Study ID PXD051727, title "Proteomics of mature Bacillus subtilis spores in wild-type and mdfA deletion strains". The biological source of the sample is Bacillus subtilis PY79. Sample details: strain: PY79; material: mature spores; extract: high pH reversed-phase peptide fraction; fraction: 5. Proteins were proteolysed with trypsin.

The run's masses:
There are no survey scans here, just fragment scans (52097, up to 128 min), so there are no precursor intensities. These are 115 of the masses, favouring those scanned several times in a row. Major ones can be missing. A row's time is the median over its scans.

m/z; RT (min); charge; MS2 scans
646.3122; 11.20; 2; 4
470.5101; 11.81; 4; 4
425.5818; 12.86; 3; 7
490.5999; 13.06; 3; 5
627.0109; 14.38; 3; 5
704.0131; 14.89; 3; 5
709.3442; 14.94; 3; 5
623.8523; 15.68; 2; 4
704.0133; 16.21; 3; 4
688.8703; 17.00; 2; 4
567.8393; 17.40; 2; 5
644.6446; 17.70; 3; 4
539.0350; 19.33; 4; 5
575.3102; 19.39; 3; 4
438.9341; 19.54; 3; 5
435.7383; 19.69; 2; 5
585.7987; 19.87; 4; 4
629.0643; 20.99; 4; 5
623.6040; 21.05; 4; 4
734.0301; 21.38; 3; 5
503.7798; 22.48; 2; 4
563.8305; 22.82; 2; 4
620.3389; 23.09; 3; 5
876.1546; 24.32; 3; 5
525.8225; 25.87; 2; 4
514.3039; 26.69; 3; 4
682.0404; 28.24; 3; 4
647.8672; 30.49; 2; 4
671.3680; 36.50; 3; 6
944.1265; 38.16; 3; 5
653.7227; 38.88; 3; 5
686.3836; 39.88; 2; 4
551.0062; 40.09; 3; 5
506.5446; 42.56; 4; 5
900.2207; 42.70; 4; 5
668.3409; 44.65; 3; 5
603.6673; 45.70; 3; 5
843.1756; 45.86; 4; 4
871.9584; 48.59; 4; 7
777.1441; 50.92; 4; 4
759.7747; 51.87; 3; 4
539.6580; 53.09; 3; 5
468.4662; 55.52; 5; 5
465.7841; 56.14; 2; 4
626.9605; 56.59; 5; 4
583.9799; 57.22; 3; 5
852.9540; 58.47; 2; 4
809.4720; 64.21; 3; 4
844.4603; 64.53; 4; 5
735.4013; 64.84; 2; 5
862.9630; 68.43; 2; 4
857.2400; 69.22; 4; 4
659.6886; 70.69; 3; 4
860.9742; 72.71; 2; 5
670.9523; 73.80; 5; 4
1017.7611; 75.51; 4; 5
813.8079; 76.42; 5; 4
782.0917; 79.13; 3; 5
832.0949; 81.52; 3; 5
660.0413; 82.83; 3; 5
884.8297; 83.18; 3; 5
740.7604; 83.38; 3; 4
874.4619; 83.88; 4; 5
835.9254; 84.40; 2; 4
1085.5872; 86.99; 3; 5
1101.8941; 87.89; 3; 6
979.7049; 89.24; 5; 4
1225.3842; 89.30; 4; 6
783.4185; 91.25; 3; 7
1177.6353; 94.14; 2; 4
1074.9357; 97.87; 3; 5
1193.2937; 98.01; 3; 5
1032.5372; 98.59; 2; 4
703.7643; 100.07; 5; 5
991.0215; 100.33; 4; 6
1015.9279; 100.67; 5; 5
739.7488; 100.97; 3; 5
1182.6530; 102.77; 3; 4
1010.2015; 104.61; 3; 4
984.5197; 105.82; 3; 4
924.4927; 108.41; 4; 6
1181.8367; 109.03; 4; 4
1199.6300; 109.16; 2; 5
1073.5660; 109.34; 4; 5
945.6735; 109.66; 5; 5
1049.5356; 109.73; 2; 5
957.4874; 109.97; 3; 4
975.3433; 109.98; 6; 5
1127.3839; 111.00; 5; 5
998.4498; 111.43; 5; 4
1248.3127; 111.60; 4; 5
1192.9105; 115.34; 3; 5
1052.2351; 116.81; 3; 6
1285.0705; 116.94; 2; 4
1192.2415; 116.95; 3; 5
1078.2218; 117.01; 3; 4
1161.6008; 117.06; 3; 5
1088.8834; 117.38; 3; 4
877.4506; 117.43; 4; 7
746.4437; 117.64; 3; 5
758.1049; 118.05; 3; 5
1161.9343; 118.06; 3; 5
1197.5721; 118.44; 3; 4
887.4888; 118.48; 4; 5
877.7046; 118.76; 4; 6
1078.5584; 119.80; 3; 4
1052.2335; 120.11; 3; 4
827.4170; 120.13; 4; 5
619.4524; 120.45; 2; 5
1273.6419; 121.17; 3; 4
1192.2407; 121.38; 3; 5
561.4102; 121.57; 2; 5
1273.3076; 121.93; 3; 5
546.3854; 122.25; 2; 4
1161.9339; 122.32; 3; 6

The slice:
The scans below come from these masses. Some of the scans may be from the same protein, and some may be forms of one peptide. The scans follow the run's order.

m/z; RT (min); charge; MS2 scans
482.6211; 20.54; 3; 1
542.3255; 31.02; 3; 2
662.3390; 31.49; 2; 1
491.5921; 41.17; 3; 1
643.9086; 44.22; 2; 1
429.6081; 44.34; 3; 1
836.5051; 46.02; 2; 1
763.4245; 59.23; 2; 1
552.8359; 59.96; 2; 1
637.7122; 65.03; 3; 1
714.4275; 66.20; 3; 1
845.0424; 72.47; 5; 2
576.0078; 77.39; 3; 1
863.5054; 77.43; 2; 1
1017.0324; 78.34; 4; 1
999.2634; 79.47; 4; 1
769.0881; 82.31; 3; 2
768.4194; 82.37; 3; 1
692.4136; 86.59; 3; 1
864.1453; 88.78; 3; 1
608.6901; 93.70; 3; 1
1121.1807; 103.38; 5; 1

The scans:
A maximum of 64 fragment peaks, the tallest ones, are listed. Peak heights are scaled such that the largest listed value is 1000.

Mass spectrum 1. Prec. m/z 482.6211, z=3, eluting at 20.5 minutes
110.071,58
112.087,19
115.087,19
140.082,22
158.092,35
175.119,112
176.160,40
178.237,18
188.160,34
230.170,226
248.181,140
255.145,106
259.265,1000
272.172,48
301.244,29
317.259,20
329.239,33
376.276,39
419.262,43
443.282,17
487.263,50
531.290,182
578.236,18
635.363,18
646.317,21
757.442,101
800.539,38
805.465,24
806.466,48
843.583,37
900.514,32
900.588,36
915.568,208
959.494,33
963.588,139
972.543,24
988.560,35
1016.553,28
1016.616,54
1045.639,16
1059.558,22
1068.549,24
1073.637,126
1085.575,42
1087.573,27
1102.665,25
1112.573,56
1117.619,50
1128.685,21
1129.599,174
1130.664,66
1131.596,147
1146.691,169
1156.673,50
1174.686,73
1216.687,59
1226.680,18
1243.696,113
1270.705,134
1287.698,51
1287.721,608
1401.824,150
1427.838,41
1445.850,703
Best hit: (tmt)-VNK(tmt)DTGTPR (0.99)
Ion assignments: 112.087 -> imm(R-NH3); 158.092 -> y1-NH3; 175.119 -> y1; 230.170 -> whole tag; 255.145 -> y2-NH3; 272.172 -> y2; 301.244 -> a1; 329.239 -> b1; 443.282 -> b2; 531.290 -> y5; 646.317 -> y6; 800.539 -> b3; 915.568 -> b4; 1016.616 -> b5; 1045.639 -> a6; 1073.637 -> b6; 1117.619 -> y8; 1146.691 -> a7; 1156.673 -> b7-H2O; 1174.686 -> b7; 1445.850 -> prec

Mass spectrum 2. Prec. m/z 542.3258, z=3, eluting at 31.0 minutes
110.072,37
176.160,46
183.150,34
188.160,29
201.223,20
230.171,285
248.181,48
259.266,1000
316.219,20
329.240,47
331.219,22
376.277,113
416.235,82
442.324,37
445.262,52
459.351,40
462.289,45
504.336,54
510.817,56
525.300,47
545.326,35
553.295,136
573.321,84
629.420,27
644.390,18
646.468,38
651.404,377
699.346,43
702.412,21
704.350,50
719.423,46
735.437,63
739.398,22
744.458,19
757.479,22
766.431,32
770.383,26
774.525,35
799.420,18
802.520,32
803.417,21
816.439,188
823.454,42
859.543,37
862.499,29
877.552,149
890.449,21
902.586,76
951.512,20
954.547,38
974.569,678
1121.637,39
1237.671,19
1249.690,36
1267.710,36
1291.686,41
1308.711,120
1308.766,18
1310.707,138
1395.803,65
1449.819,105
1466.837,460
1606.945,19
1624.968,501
Best hit: (tmt)-SK(tmt)QGN(deam)FQK(tmt) (0.99)
Ion assignments: 230.171 -> whole tag; 376.277 -> y1; 504.336 -> y2; 646.468 -> a2; 651.404 -> y3; 766.431 -> y4; 774.525 -> a3; 802.520 -> b3; 823.454 -> y5; 859.543 -> b4; 951.512 -> y6; 974.569 -> b5; 1121.637 -> b6; 1249.690 -> b7; 1308.766 -> y7; 1624.968 -> prec

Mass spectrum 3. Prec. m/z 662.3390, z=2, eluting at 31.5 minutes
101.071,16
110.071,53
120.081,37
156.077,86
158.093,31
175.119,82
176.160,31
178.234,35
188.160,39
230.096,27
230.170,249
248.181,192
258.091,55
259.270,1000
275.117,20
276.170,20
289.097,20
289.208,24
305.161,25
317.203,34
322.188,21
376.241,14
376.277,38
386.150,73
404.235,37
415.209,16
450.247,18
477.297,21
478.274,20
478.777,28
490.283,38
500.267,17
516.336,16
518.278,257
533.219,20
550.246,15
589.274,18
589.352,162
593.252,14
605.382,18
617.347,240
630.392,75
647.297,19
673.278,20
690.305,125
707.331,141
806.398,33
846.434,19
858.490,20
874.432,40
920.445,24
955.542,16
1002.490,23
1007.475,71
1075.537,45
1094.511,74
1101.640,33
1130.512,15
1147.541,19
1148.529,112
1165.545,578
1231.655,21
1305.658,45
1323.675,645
Best hit: (tmt)-SSNVPC(cam)QFR (0.99)
Ion assignments: 101.071 -> imm(Q); 120.081 -> imm(F); 158.093 -> y1-NH3; 175.119 -> y1; 230.170 -> whole tag; 289.208 -> a1; 305.161 -> y2-NH3; 317.203 -> b1; 322.188 -> y2; 376.241 -> a2; 386.150 -> internal-PC(cam)Q; 404.235 -> b2; 450.247 -> y3; 490.283 -> a3; 500.267 -> b3-H2O; 518.278 -> b3; 533.219 -> internal-PC(cam)QF; 589.352 -> a4; 593.252 -> y4-NH3; 617.347 -> b4; 690.305 -> y5-NH3; 707.331 -> y5; 806.398 -> y6; 846.434 -> a6; 874.432 -> b6; 920.445 -> y7; 1002.490 -> b7; 1007.475 -> y8; 1323.675 -> prec

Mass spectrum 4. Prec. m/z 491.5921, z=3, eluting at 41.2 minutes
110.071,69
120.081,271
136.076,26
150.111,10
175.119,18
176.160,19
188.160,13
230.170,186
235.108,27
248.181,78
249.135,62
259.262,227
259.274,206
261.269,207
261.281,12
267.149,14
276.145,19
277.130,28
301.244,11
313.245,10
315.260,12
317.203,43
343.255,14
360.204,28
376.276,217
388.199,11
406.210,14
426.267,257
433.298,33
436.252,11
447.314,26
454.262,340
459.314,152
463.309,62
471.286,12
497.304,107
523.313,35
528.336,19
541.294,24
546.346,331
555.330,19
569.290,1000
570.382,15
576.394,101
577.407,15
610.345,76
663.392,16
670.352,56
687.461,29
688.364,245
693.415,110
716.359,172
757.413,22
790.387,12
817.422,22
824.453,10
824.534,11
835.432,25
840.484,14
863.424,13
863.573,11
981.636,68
Best hit: (tmt)-SHDFFSM(ox)K(tmt) (0.99)
Ion assignments: 110.071 -> imm(H); 120.081 -> imm(F); 230.170 -> whole tag; 235.108 -> internal-FS; 276.145 -> b3-H2O++; 317.203 -> b1; 376.276 -> y1; 426.267 -> a2; 436.252 -> b2-H2O; 454.262 -> b2; 459.314 -> y2-CH4SO; 523.313 -> y2; 541.294 -> a3; 546.346 -> y3-CH4SO; 569.290 -> b3; 610.345 -> y3; 688.364 -> a4; 693.415 -> y4-CH4SO; 716.359 -> b4; 757.413 -> y4; 835.432 -> a5; 840.484 -> y5-CH4SO; 863.424 -> b5

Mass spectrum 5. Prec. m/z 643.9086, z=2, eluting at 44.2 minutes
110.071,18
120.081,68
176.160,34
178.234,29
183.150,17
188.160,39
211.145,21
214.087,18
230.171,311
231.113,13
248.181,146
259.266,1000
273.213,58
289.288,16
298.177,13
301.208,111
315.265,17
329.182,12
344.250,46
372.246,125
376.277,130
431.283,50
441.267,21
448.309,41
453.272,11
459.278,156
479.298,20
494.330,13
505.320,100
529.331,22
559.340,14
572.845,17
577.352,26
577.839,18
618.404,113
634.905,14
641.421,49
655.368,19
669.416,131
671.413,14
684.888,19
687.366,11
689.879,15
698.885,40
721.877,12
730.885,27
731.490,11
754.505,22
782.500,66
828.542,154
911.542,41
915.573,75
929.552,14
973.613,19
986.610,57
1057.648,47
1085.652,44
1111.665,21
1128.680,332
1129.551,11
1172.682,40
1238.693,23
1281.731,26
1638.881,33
Best hit: (tmt)-AASPIIEK(tmt) (0.99)
Ion assignments: 230.171 -> whole tag; 273.213 -> a1; 298.177 -> internal-SPI; 301.208 -> b1; 344.250 -> a2; 372.246 -> b2; 376.277 -> y1; 431.283 -> a3; 441.267 -> b3-H2O; 453.272 -> internal-PIIE; 459.278 -> b3; 505.320 -> y2; 618.404 -> y3; 634.905 -> prec-H2O++; 641.421 -> a5; 669.416 -> b5; 731.490 -> y4; 754.505 -> a6; 782.500 -> b6; 828.542 -> y5; 911.542 -> b7; 915.573 -> y6; 986.610 -> y7

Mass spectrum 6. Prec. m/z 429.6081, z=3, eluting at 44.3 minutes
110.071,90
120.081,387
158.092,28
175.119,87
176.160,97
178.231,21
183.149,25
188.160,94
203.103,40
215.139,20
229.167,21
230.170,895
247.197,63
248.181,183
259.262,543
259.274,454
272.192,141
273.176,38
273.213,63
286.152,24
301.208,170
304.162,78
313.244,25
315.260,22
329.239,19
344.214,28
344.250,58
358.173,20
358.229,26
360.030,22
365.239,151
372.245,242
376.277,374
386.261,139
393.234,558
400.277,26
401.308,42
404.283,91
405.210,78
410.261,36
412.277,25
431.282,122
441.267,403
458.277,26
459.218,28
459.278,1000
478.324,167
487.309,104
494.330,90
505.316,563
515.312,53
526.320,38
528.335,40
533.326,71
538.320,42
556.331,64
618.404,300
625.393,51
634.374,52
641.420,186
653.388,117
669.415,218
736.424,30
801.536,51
Same neutral mass as scan 5, in a different charge state and at about the same time. Shared peaks include that scan's b1, b2, b3, b5, y1, y2 and y3.
Best hit: (tmt)-AASPIIEK(tmt) (0.99)
Ion assignments: 230.170 -> whole tag; 273.213 -> a1; 301.208 -> b1; 344.250 -> a2; 372.245 -> b2; 376.277 -> y1; 431.282 -> a3; 441.267 -> b3-H2O; 459.278 -> b3; 487.309 -> y2-H2O; 505.316 -> y2; 528.335 -> a4; 538.320 -> b4-H2O; 556.331 -> b4; 618.404 -> y3; 641.420 -> a5; 669.415 -> b5

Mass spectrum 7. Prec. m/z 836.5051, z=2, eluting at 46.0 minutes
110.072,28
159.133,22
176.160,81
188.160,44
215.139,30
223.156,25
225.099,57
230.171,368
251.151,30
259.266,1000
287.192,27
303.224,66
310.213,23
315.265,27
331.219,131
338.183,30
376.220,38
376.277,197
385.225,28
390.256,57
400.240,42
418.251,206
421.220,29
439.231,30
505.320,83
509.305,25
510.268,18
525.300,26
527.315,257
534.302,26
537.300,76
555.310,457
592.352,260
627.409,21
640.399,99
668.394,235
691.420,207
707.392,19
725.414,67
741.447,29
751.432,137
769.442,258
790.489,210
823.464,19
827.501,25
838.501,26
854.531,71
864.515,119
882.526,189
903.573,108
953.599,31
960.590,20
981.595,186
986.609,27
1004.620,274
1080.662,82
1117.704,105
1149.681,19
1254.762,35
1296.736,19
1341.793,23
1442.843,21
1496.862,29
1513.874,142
Best hit: (tmt)-TSHITIVVSEK(tmt) (0.99)
Ion assignments: 110.072 -> imm(H); 215.139 -> internal-IT; 223.156 -> internal-HI-CO; 225.099 -> internal-SH; 230.171 -> whole tag; 251.151 -> internal-HI; 303.224 -> a1; 331.219 -> b1; 338.183 -> internal-SHI; 376.220 -> b5-H2O++; 376.277 -> y1; 385.225 -> b5++; 390.256 -> a2; 400.240 -> b2-H2O; 418.251 -> b2; 439.231 -> internal-SHIT; 505.320 -> y2; 527.315 -> a3; 537.300 -> b3-H2O; 555.310 -> b3; 592.352 -> y3; 640.399 -> a4; 668.394 -> b4; 691.420 -> y4; 741.447 -> a5; 751.432 -> b5-H2O; 769.442 -> b5; 790.489 -> y5; 827.501 -> prec-H2O++; 854.531 -> a6; 864.515 -> b6-H2O; 882.526 -> b6; 903.573 -> y6; 953.599 -> a7; 981.595 -> b7; 986.609 -> y7-H2O; 1004.620 -> y7; 1080.662 -> b8; 1117.704 -> y8; 1149.681 -> b9-H2O; 1254.762 -> y9; 1296.736 -> b10; 1341.793 -> y10

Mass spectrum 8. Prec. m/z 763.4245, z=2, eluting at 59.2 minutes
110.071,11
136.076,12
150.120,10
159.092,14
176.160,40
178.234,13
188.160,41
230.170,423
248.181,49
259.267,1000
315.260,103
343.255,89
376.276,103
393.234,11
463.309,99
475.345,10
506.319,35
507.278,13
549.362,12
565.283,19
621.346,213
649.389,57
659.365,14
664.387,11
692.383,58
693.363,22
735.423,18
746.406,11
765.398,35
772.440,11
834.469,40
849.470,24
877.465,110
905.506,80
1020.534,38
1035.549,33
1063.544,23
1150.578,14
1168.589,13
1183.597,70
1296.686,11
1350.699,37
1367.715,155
Best hit: (tmt)-IYDAANWSK(tmt) (0.99)
Ion assignments: 136.076 -> imm(Y); 159.092 -> imm(W); 230.170 -> whole tag; 315.260 -> a1; 343.255 -> b1; 376.276 -> y1; 463.309 -> y2; 506.319 -> b2; 621.346 -> b3; 649.389 -> y3; 664.387 -> a4; 692.383 -> b4; 746.406 -> y4-NH3; 834.469 -> y5; 849.470 -> a6; 877.465 -> b6; 905.506 -> y6; 1020.534 -> y7; 1035.549 -> a7; 1063.544 -> b7; 1150.578 -> b8; 1183.597 -> y8

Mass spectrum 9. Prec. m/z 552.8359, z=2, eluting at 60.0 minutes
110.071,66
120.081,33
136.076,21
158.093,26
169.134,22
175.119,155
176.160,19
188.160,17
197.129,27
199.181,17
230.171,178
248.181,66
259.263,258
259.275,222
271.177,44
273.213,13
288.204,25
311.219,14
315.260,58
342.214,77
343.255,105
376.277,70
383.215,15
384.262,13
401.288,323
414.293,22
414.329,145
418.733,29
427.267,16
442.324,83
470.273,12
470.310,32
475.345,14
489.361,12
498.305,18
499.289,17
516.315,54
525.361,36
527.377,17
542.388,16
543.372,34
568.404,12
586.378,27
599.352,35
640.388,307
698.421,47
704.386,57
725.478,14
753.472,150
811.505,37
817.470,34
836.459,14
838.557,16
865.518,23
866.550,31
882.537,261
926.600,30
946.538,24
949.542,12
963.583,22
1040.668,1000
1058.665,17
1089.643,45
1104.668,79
Best hit: (tmt)-LVM(ox)DLIR (0.99)
Ion assignments: 158.093 -> y1-NH3; 175.119 -> y1; 230.171 -> whole tag; 271.177 -> y2-NH3; 288.204 -> y2; 315.260 -> a1; 343.255 -> b1; 384.262 -> y3-NH3; 401.288 -> y3; 414.329 -> a2; 442.324 -> b2; 498.305 -> y4-H2O; 499.289 -> y4-NH3; 516.315 -> y4; 525.361 -> b3-CH4SO; 599.352 -> y5-CH4SO; 640.388 -> b4-CH4SO; 698.421 -> y6-CH4SO; 704.386 -> b4; 753.472 -> b5-CH4SO; 817.470 -> b5; 1104.668 -> prec

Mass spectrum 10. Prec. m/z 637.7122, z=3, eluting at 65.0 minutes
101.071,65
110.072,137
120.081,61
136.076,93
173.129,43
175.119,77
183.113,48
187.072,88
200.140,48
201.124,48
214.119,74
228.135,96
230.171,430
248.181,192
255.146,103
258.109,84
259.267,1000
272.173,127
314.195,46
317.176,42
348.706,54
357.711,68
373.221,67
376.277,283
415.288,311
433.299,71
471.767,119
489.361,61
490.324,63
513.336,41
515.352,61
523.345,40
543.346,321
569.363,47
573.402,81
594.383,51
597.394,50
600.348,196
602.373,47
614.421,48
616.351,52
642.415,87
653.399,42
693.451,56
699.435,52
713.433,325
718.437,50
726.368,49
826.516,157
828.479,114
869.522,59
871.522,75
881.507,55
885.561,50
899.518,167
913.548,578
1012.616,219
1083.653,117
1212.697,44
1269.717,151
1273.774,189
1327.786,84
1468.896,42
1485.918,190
Best hit: GK(tmt)QVGEAVSILNLTPR (0.99)
Ion assignments: 101.071 -> imm(Q); 173.129 -> internal-SI-CO; 175.119 -> y1; 183.113 -> internal-SI-H2O; 187.072 -> internal-GE; 200.140 -> internal-QV-CO; 201.124 -> internal-SI; 228.135 -> internal-QV; 230.171 -> whole tag; 255.146 -> y2-NH3; 258.109 -> internal-GEA; 272.173 -> y2; 348.706 -> y6-NH3++; 373.221 -> y3; 415.288 -> b2; 515.352 -> a3; 543.346 -> b3; 600.348 -> y5; 614.421 -> a4; 642.415 -> b4; 699.435 -> b5; 713.433 -> y6; 826.516 -> y7; 828.479 -> b6; 871.522 -> a7; 881.507 -> b7-H2O; 899.518 -> b7; 913.548 -> y8; 1012.616 -> y9; 1083.653 -> y10; 1212.697 -> y11; 1269.717 -> y12

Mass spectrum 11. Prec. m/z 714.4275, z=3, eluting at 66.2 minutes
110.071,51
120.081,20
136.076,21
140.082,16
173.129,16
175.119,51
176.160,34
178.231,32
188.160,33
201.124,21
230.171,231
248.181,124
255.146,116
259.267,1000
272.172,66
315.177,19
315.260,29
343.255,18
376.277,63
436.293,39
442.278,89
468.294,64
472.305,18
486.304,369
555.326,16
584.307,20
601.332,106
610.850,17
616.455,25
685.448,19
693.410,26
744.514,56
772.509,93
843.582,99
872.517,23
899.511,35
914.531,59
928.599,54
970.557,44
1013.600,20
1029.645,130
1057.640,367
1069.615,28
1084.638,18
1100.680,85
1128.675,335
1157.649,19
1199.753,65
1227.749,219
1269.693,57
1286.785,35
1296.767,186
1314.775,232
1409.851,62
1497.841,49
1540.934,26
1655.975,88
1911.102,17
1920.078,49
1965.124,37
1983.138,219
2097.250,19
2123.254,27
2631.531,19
Best hit: (tmt)-GK(tmt)QVGEAVSILN(deam)LTPR (0.99)
Ion assignments: 173.129 -> internal-SI-CO; 175.119 -> y1; 201.124 -> internal-SI; 230.171 -> whole tag; 255.146 -> y2-NH3; 272.172 -> y2; 436.293 -> b4++; 468.294 -> y4-H2O; 486.304 -> y4; 584.307 -> y5-NH3; 601.332 -> y5; 616.455 -> a2; 744.514 -> a3; 772.509 -> b3; 914.531 -> y8; 928.599 -> b5; 1013.600 -> y9; 1029.645 -> a6; 1057.640 -> b6; 1084.638 -> y10; 1100.680 -> a7; 1128.675 -> b7; 1199.753 -> a8; 1227.749 -> b8; 1286.785 -> a9; 1296.767 -> b9-H2O; 1314.775 -> b9; 1409.851 -> b10-H2O; 1497.841 -> y14; 1655.975 -> b12

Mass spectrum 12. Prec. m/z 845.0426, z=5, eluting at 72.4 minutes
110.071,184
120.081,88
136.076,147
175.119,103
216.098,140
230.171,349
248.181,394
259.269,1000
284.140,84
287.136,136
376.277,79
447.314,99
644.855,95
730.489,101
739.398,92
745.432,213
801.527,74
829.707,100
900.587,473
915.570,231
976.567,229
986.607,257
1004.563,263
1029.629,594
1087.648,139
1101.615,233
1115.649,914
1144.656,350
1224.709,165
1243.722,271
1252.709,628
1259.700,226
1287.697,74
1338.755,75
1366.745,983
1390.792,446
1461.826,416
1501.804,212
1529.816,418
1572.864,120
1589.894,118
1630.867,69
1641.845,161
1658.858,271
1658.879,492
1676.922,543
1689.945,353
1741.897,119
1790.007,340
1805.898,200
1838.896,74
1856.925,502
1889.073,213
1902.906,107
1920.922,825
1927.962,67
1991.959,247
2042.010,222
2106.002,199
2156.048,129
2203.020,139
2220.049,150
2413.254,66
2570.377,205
Best hit: (tmt)-SAIAN(deam)AEHN(deam)YEMDANK(tmt)LVISQAFVDEGPTLK(tmt)R (0.30) or (tmt)-SAIAN(deam)AEHNYEMDAN(deam)K(tmt)LVISQAFVDEGPTLK(tmt)R (0.20) or (tmt)-SAIANAEHN(deam)YEMDAN(deam)K(tmt)LVISQAFVDEGPTLK(tmt)R (0.15) or (tmt)-SAIAN(deam)AEHNYEMDANK(tmt)LVISQAFVDEGPTLK(tmt)R via the M+1 peak (0.10)
Ion assignments under the best match: 110.071 -> imm(H); 120.081 -> imm(F); 136.076 -> imm(Y); 175.119 -> y1; 230.171 -> whole tag; 287.136 -> internal-SQA; 900.587 -> y6; 1029.629 -> y7; 1144.656 -> y8; 1243.722 -> y9; 1390.792 -> y10; 1461.826 -> y11; 1572.864 -> y12-NH3; 1589.894 -> y12; 1676.922 -> y13; 1790.007 -> y14; 1889.073 -> y15

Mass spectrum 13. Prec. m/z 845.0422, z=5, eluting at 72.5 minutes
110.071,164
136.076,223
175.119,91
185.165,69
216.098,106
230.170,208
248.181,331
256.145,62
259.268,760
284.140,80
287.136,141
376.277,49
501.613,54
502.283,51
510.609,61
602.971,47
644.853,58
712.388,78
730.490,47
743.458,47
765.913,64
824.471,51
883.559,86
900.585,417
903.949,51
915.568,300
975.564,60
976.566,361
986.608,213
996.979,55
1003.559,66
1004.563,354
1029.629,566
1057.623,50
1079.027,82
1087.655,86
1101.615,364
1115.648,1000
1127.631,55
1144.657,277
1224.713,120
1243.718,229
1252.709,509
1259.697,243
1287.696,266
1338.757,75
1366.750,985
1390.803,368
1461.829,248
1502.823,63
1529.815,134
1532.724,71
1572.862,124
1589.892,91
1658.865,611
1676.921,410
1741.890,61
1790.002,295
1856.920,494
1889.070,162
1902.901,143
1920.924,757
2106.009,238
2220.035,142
Best hit: (tmt)-SAIAN(deam)AEHN(deam)YEMDANK(tmt)LVISQAFVDEGPTLK(tmt)R (0.30) or (tmt)-SAIAN(deam)AEHNYEMDAN(deam)K(tmt)LVISQAFVDEGPTLK(tmt)R (0.20) or (tmt)-SAIANAEHN(deam)YEMDAN(deam)K(tmt)LVISQAFVDEGPTLK(tmt)R (0.15) or (tmt)-SAIAN(deam)AEHNYEMDANK(tmt)LVISQAFVDEGPTLK(tmt)R via the M+1 peak (0.10)
Ion assignments under the best match: 110.071 -> imm(H); 136.076 -> imm(Y); 175.119 -> y1; 230.170 -> whole tag; 287.136 -> internal-SQA; 883.559 -> y6-NH3; 900.585 -> y6; 1029.629 -> y7; 1127.631 -> y8-NH3; 1144.657 -> y8; 1243.718 -> y9; 1390.803 -> y10; 1461.829 -> y11; 1572.862 -> y12-NH3; 1589.892 -> y12; 1658.865 -> y25-H2O++; 1676.921 -> y13; 1790.002 -> y14; 1889.070 -> y15

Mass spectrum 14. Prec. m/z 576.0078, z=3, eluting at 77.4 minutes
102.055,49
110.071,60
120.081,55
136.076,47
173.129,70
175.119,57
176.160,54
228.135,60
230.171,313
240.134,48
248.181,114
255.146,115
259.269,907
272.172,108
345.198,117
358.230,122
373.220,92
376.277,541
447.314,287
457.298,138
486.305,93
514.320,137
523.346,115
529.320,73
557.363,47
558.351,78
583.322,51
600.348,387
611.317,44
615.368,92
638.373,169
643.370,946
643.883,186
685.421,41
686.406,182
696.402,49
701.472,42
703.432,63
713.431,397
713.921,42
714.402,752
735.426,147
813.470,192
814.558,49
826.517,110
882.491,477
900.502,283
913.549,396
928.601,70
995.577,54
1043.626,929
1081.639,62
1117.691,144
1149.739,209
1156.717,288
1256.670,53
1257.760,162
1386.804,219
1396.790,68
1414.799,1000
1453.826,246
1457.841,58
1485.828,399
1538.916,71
Relative to scan 10, the neutral mass is about 185.11 Da lighter. Shared peaks include scan 10's y1, y2, y3, y5, y6, y7 and y8. Moved by the same mass: that scan's b3 to 358.230 (b1 here), b4 to 457.298 (b2 here), b5 to 514.320 (b3 here), b7 to 714.402 (b5 here).
Best hit: (tmt)-QVGEAVSILNLTPR (0.99)
Ion assignments: 102.055 -> imm(E); 175.119 -> y1; 230.171 -> whole tag; 255.146 -> y2-NH3; 272.172 -> y2; 358.230 -> b1; 373.220 -> y3; 457.298 -> b2; 486.305 -> y4; 514.320 -> b3; 583.322 -> y5-NH3; 600.348 -> y5; 686.406 -> a5; 696.402 -> y6-NH3; 713.431 -> y6; 714.402 -> b5; 813.470 -> b6; 826.517 -> y7; 882.491 -> b7-H2O; 900.502 -> b7; 913.549 -> y8; 995.577 -> b8-H2O

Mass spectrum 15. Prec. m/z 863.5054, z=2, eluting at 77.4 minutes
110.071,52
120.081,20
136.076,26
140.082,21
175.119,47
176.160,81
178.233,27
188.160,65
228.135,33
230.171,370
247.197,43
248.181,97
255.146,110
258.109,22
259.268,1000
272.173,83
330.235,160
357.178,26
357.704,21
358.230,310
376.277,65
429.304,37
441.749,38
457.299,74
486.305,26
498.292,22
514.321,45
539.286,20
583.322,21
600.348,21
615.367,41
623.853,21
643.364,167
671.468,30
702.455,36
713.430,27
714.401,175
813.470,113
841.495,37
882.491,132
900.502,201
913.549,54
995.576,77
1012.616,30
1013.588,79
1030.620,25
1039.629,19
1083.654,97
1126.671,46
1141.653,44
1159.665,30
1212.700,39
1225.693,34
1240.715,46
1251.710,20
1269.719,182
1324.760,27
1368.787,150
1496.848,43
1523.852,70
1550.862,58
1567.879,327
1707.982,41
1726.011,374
The same neutral mass as scan 14, in a different charge state and at about the same time. Shared peaks include scan 14's b6, b7, y1, y2, y4, y5, y6 and y8.
Best hit: (tmt)-QVGEAVSILNLTPR (0.99)
Ion assignments: 175.119 -> y1; 228.135 -> internal-LN; 230.171 -> whole tag; 255.146 -> y2-NH3; 258.109 -> internal-GEA; 272.173 -> y2; 330.235 -> a1; 357.178 -> internal-VGEA; 358.230 -> b1; 429.304 -> a2; 457.299 -> b2; 486.305 -> y4; 514.321 -> b3; 583.322 -> y5-NH3; 600.348 -> y5; 615.367 -> a4; 643.364 -> b4; 713.430 -> y6; 714.401 -> b5; 813.470 -> b6; 882.491 -> b7-H2O; 900.502 -> b7; 913.549 -> y8; 995.576 -> b8-H2O; 1012.616 -> y9; 1013.588 -> b8; 1083.654 -> y10; 1126.671 -> b9; 1212.700 -> y11; 1240.715 -> b10; 1251.710 -> y12-H2O; 1269.719 -> y12; 1368.787 -> y13; 1726.011 -> prec

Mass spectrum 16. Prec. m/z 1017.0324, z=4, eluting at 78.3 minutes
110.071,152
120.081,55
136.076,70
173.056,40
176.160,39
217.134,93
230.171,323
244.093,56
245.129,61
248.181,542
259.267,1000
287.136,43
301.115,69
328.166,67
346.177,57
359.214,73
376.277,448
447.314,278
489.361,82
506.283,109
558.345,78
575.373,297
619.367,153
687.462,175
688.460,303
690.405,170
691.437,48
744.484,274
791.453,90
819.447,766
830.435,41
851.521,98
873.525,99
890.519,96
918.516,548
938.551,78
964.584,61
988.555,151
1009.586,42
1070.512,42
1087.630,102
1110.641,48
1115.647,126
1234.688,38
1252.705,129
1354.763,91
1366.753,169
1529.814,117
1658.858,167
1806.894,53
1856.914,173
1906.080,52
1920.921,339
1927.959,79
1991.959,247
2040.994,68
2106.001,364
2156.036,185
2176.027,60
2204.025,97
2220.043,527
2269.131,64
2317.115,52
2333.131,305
Best hit: (tmt)-SAIANAEHN(deam)YEMDAN(deam)K(tmt)LVISQAFVDEGPTLK(tmt) (0.35) or (tmt)-SAIAN(deam)AEHNYEMDAN(deam)K(tmt)LVISQAFVDEGPTLK(tmt) (0.20) or (tmt)-SAIAN(deam)AEHN(deam)YEMDANK(tmt)LVISQAFVDEGPTLK(tmt) (0.10) or (tmt)-SAIANAEHN(deam)YEMDANK(tmt)LVISQ(deam)AFVDEGPTLK(tmt) (0.05)
Ion assignments under the best match: 110.071 -> imm(H); 120.081 -> imm(F); 136.076 -> imm(Y); 230.171 -> whole tag; 287.136 -> internal-SQA; 376.277 -> y1; 489.361 -> y2; 687.462 -> y4; 744.484 -> y5; 873.525 -> y6; 988.555 -> y7; 1087.630 -> y8; 1234.688 -> y9; 1252.705 -> y19++; 2220.043 -> b16; 2333.131 -> b17

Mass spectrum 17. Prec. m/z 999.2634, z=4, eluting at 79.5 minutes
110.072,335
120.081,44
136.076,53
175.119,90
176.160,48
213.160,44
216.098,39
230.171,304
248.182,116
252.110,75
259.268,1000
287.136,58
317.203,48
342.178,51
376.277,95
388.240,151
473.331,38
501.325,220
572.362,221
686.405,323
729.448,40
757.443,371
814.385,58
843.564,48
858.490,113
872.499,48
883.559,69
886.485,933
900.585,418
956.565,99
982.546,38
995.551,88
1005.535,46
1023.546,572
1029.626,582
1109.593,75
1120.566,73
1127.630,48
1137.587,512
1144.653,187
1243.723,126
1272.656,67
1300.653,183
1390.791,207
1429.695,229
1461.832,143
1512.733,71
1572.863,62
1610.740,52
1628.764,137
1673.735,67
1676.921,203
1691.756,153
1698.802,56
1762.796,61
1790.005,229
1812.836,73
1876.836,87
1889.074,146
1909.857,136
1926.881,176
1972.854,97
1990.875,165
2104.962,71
Best hit: (tmt)-SAIANAEHNYEM(ox)DANNLVISQAFVDEGPTLK(tmt)R via the M+2 peak (0.98)
Ion assignments: 110.072 -> imm(H); 120.081 -> imm(F); 136.076 -> imm(Y); 175.119 -> y1; 213.160 -> internal-LV; 216.098 -> internal-SQ; 230.171 -> whole tag; 252.110 -> internal-HN; 287.136 -> internal-SQA; 317.203 -> b1; 342.178 -> internal-NNL; 388.240 -> b2; 473.331 -> a3; 501.325 -> b3; 572.362 -> b4; 686.405 -> b5; 729.448 -> a6; 757.443 -> b6; 843.564 -> y5; 858.490 -> a7; 883.559 -> y6-NH3; 886.485 -> b7; 900.585 -> y6; 995.551 -> a8; 1005.535 -> b8-H2O; 1023.546 -> b8; 1029.626 -> y7; 1109.593 -> a9; 1120.566 -> b9-NH3; 1127.630 -> y8-NH3; 1137.587 -> b9; 1144.653 -> y8; 1243.723 -> y9; 1272.656 -> a10; 1300.653 -> b10; 1390.791 -> y10; 1429.695 -> b11; 1461.832 -> y11; 1512.733 -> b12-CH4SO; 1572.863 -> y12-NH3; 1673.735 -> b13-H2O; 1676.921 -> y13; 1691.756 -> b13; 1698.802 -> b14-CH4SO; 1762.796 -> b14; 1790.005 -> y14; 1812.836 -> b15-CH4SO; 1876.836 -> b15; 1889.074 -> y15; 1926.881 -> b16-CH4SO; 1972.854 -> b16-H2O; 1990.875 -> b16

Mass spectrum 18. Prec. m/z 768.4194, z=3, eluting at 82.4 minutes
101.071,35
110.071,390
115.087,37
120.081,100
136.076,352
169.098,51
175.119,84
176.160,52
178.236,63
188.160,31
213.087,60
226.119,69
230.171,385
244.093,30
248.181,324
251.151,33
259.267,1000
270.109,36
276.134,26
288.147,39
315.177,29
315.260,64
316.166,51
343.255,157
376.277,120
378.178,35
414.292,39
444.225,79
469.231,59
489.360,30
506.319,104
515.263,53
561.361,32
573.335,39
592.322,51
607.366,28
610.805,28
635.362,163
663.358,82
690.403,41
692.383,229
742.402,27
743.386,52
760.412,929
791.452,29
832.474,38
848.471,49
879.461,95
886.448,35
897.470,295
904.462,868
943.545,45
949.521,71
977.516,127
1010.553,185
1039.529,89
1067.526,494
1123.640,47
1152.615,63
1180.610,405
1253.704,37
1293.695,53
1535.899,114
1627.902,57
Best hit: (tmt)-IYEGPDYLILHPAFQAAR (0.99)
Ion assignments: 101.071 -> imm(Q); 110.071 -> imm(H); 120.081 -> imm(F); 136.076 -> imm(Y); 169.098 -> internal-PA; 175.119 -> y1; 213.087 -> internal-PD; 230.171 -> whole tag; 251.151 -> internal-LH; 270.109 -> internal-GPD; 276.134 -> internal-FQ; 315.260 -> a1; 316.166 -> internal-PAF; 343.255 -> b1; 444.225 -> internal-PAFQ; 506.319 -> b2; 515.263 -> internal-PAFQA; 592.322 -> y5; 607.366 -> a3; 635.362 -> b3; 663.358 -> y6; 692.383 -> b4; 743.386 -> y7-NH3; 760.412 -> y7; 886.448 -> b6-H2O; 897.470 -> y8; 904.462 -> b6; 1010.553 -> y9; 1039.529 -> a7; 1067.526 -> b7; 1123.640 -> y10; 1152.615 -> a8; 1180.610 -> b8; 1293.695 -> b9

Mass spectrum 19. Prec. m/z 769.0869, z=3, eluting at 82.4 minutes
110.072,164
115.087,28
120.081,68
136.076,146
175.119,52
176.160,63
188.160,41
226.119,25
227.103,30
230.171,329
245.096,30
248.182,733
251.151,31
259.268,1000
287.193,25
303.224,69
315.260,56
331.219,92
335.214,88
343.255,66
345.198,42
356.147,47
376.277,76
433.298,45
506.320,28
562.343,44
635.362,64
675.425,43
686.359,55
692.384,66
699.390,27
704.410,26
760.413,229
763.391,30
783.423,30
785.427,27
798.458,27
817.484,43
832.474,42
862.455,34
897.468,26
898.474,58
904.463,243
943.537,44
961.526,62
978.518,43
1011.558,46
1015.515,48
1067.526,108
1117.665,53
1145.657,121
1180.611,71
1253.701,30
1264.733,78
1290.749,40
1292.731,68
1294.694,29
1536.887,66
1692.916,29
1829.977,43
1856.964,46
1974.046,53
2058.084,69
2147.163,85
Best hit: (tmt)-IYEGPDYLILHPAFQAAR via the M+2 peak (0.99)
Ion assignments: 110.072 -> imm(H); 120.081 -> imm(F); 136.076 -> imm(Y); 175.119 -> y1; 230.171 -> whole tag; 315.260 -> a1; 343.255 -> b1; 506.320 -> b2; 635.362 -> b3; 692.384 -> b4; 760.413 -> y7; 897.468 -> y8; 898.474 -> y8 M+1; 904.463 -> b6; 1067.526 -> b7; 1180.611 -> b8; 2058.084 -> b16

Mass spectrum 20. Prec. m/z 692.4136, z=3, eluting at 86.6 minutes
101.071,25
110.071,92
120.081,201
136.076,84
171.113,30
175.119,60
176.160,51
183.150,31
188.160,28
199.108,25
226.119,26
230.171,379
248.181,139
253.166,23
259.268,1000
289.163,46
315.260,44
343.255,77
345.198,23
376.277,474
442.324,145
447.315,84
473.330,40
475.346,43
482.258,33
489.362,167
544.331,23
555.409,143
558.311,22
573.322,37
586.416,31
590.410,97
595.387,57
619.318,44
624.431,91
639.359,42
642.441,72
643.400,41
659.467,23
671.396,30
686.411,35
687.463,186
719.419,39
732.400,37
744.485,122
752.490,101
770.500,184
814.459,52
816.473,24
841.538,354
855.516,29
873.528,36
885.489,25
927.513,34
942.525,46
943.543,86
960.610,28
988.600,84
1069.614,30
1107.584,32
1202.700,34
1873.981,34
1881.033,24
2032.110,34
Best hit: (tmt)-LVISQAFVDEGPTLK(tmt) (0.90)
Ion assignments: 101.071 -> imm(Q); 120.081 -> imm(F); 171.113 -> internal-PT-CO; 199.108 -> internal-PT; 230.171 -> whole tag; 315.260 -> a1; 343.255 -> b1; 376.277 -> y1; 442.324 -> b2; 489.362 -> y2; 555.409 -> b3; 590.410 -> y3; 624.431 -> b4-H2O; 642.441 -> b4; 686.411 -> prec-H2O+++; 687.463 -> y4; 744.485 -> y5; 752.490 -> b5-H2O; 770.500 -> b5; 841.538 -> b6; 855.516 -> y6-H2O; 873.528 -> y6; 960.610 -> a7; 988.600 -> b7; 1069.614 -> y8-H2O; 1202.700 -> b9

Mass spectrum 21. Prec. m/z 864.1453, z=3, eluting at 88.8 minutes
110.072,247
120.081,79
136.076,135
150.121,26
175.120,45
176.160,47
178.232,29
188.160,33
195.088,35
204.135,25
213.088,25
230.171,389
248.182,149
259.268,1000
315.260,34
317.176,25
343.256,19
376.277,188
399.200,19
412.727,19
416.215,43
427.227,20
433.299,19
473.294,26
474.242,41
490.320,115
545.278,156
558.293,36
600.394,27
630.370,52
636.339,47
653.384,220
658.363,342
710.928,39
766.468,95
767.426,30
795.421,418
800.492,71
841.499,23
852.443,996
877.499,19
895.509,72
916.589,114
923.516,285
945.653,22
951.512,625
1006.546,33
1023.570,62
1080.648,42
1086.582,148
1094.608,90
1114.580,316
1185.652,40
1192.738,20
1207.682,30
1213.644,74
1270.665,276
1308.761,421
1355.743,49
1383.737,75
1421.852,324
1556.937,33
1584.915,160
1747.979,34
Best hit: (tmt)-DEAIHGVYVGLLAQEIYNK(tmt) (0.99)
Ion assignments: 110.072 -> imm(H); 136.076 -> imm(Y); 195.088 -> internal-HG; 230.171 -> whole tag; 376.277 -> y1; 473.294 -> y2-NH3; 474.242 -> b2; 490.320 -> y2; 545.278 -> b3; 630.370 -> a4; 653.384 -> y3; 658.363 -> b4; 766.468 -> y4; 767.426 -> a5; 795.421 -> b5; 852.443 -> b6; 877.499 -> y5-H2O; 895.509 -> y5; 923.516 -> a7; 951.512 -> b7; 1006.546 -> y6-NH3; 1023.570 -> y6; 1086.582 -> a8; 1094.608 -> y7; 1114.580 -> b8; 1185.652 -> a9; 1207.682 -> y8; 1213.644 -> b9; 1270.665 -> b10

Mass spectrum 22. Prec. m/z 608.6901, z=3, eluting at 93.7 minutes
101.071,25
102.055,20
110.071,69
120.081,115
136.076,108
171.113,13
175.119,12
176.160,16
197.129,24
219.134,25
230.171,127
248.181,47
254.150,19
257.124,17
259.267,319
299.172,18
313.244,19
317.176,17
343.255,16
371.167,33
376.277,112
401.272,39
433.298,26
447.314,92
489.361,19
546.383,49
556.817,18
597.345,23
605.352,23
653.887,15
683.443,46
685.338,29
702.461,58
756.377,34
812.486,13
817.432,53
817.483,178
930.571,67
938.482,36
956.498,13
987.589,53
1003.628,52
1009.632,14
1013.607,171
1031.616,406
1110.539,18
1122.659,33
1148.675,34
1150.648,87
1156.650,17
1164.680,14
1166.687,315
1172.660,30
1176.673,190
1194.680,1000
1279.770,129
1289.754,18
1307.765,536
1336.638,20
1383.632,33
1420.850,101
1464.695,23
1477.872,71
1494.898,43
Best hit: (tmt)-K(tmt)DDLTYILGQLS (0.99)
Ion assignments: 101.071 -> imm(Q); 136.076 -> imm(Y); 171.113 -> internal-LG; 219.134 -> y2; 230.171 -> whole tag; 299.172 -> internal-LGQ; 702.461 -> b2; 817.483 -> b3; 930.571 -> b4; 1003.628 -> a5; 1013.607 -> b5-H2O; 1031.616 -> b5; 1166.687 -> a6; 1176.673 -> b6-H2O; 1194.680 -> b6; 1279.770 -> a7; 1289.754 -> b7-H2O; 1307.765 -> b7; 1420.850 -> b8; 1477.872 -> b9

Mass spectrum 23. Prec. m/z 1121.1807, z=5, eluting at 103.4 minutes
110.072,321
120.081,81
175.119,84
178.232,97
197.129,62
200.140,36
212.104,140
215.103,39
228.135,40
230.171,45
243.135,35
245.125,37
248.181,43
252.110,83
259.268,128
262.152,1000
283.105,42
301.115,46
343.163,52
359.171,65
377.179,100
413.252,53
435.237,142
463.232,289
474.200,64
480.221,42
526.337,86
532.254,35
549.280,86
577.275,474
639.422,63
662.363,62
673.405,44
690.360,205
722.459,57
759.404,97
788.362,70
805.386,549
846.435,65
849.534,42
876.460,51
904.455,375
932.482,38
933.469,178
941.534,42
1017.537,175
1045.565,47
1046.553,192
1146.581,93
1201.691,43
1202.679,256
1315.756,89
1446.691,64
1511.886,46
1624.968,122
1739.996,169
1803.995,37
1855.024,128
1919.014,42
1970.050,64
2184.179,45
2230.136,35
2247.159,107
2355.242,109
Best hit: not identified

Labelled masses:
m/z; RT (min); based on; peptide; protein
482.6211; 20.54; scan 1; (tmt)-VNK(tmt)DTGTPR; yveA
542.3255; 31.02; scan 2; (tmt)-SK(tmt)QGN(deam)FQK(tmt); yveA
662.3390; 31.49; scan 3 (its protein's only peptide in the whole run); (tmt)-SSNVPC(cam)QFR; ycnL (rests on one peptide)
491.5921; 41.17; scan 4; (tmt)-SHDFFSM(ox)K(tmt); nrdF
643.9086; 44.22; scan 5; (tmt)-AASPIIEK(tmt); rplV
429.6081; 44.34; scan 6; (tmt)-AASPIIEK(tmt); rplV
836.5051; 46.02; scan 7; (tmt)-TSHITIVVSEK(tmt); rplV
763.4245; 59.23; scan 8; (tmt)-IYDAANWSK(tmt); nrdF (or a close relative)
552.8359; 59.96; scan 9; (tmt)-LVM(ox)DLIR; rplV
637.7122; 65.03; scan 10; GK(tmt)QVGEAVSILNLTPR; rplV
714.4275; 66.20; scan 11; (tmt)-GK(tmt)QVGEAVSILN(deam)LTPR; rplV
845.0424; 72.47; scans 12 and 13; (tmt)-SAIAN(deam)AEHN(deam)YEMDANK(tmt)LVISQAFVDEGPTLK(tmt)R (only a guess); a variant or close relative of rplV, if the peptide is right
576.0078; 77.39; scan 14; (tmt)-QVGEAVSILNLTPR; rplV
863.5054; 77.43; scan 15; (tmt)-QVGEAVSILNLTPR; rplV
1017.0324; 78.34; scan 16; (tmt)-SAIANAEHN(deam)YEMDAN(deam)K(tmt)LVISQAFVDEGPTLK(tmt) (only a guess); a variant or close relative of rplV, if the peptide is right
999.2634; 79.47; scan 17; (tmt)-SAIANAEHNYEM(ox)DANNLVISQAFVDEGPTLK(tmt)R via the M+2 peak; rplV
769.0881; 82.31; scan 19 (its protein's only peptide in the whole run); (tmt)-IYEGPDYLILHPAFQAAR via the M+2 peak; spsG (rests on one peptide)
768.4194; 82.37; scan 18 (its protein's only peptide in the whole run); (tmt)-IYEGPDYLILHPAFQAAR; spsG (rests on one peptide)
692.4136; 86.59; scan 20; (tmt)-LVISQAFVDEGPTLK(tmt); rplV
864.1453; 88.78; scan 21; (tmt)-DEAIHGVYVGLLAQEIYNK(tmt); nrdF
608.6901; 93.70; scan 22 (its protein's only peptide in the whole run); (tmt)-K(tmt)DDLTYILGQLS; rsbX (rests on one peptide)
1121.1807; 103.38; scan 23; unassigned; -

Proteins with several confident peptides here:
- Scans 1 and 2: 2 peptides of Aspartate-proton symporter (yveA, O07002). These scans cover residues 2-9 and 333-341 of its 520 residues.
- Scans 4, 8 and 21: 3 peptides of Ribonucleoside-diphosphate reductase subunit beta (nrdF, P50621). These scans cover residues 4-12, 197-215 and 296-303 of its 329 residues. 1 of the peptides could also come from a close relative.
- Scans 5, 6, 7, 9, 10, 11, 14, 15, 17 and 20: 7 peptides of Large ribosomal subunit protein uL22 (rplV, P42060). These scans cover residues 19-49, 53-84 and 100-110 of its 113 residues. Scans 12, 13 and 16 may belong here too.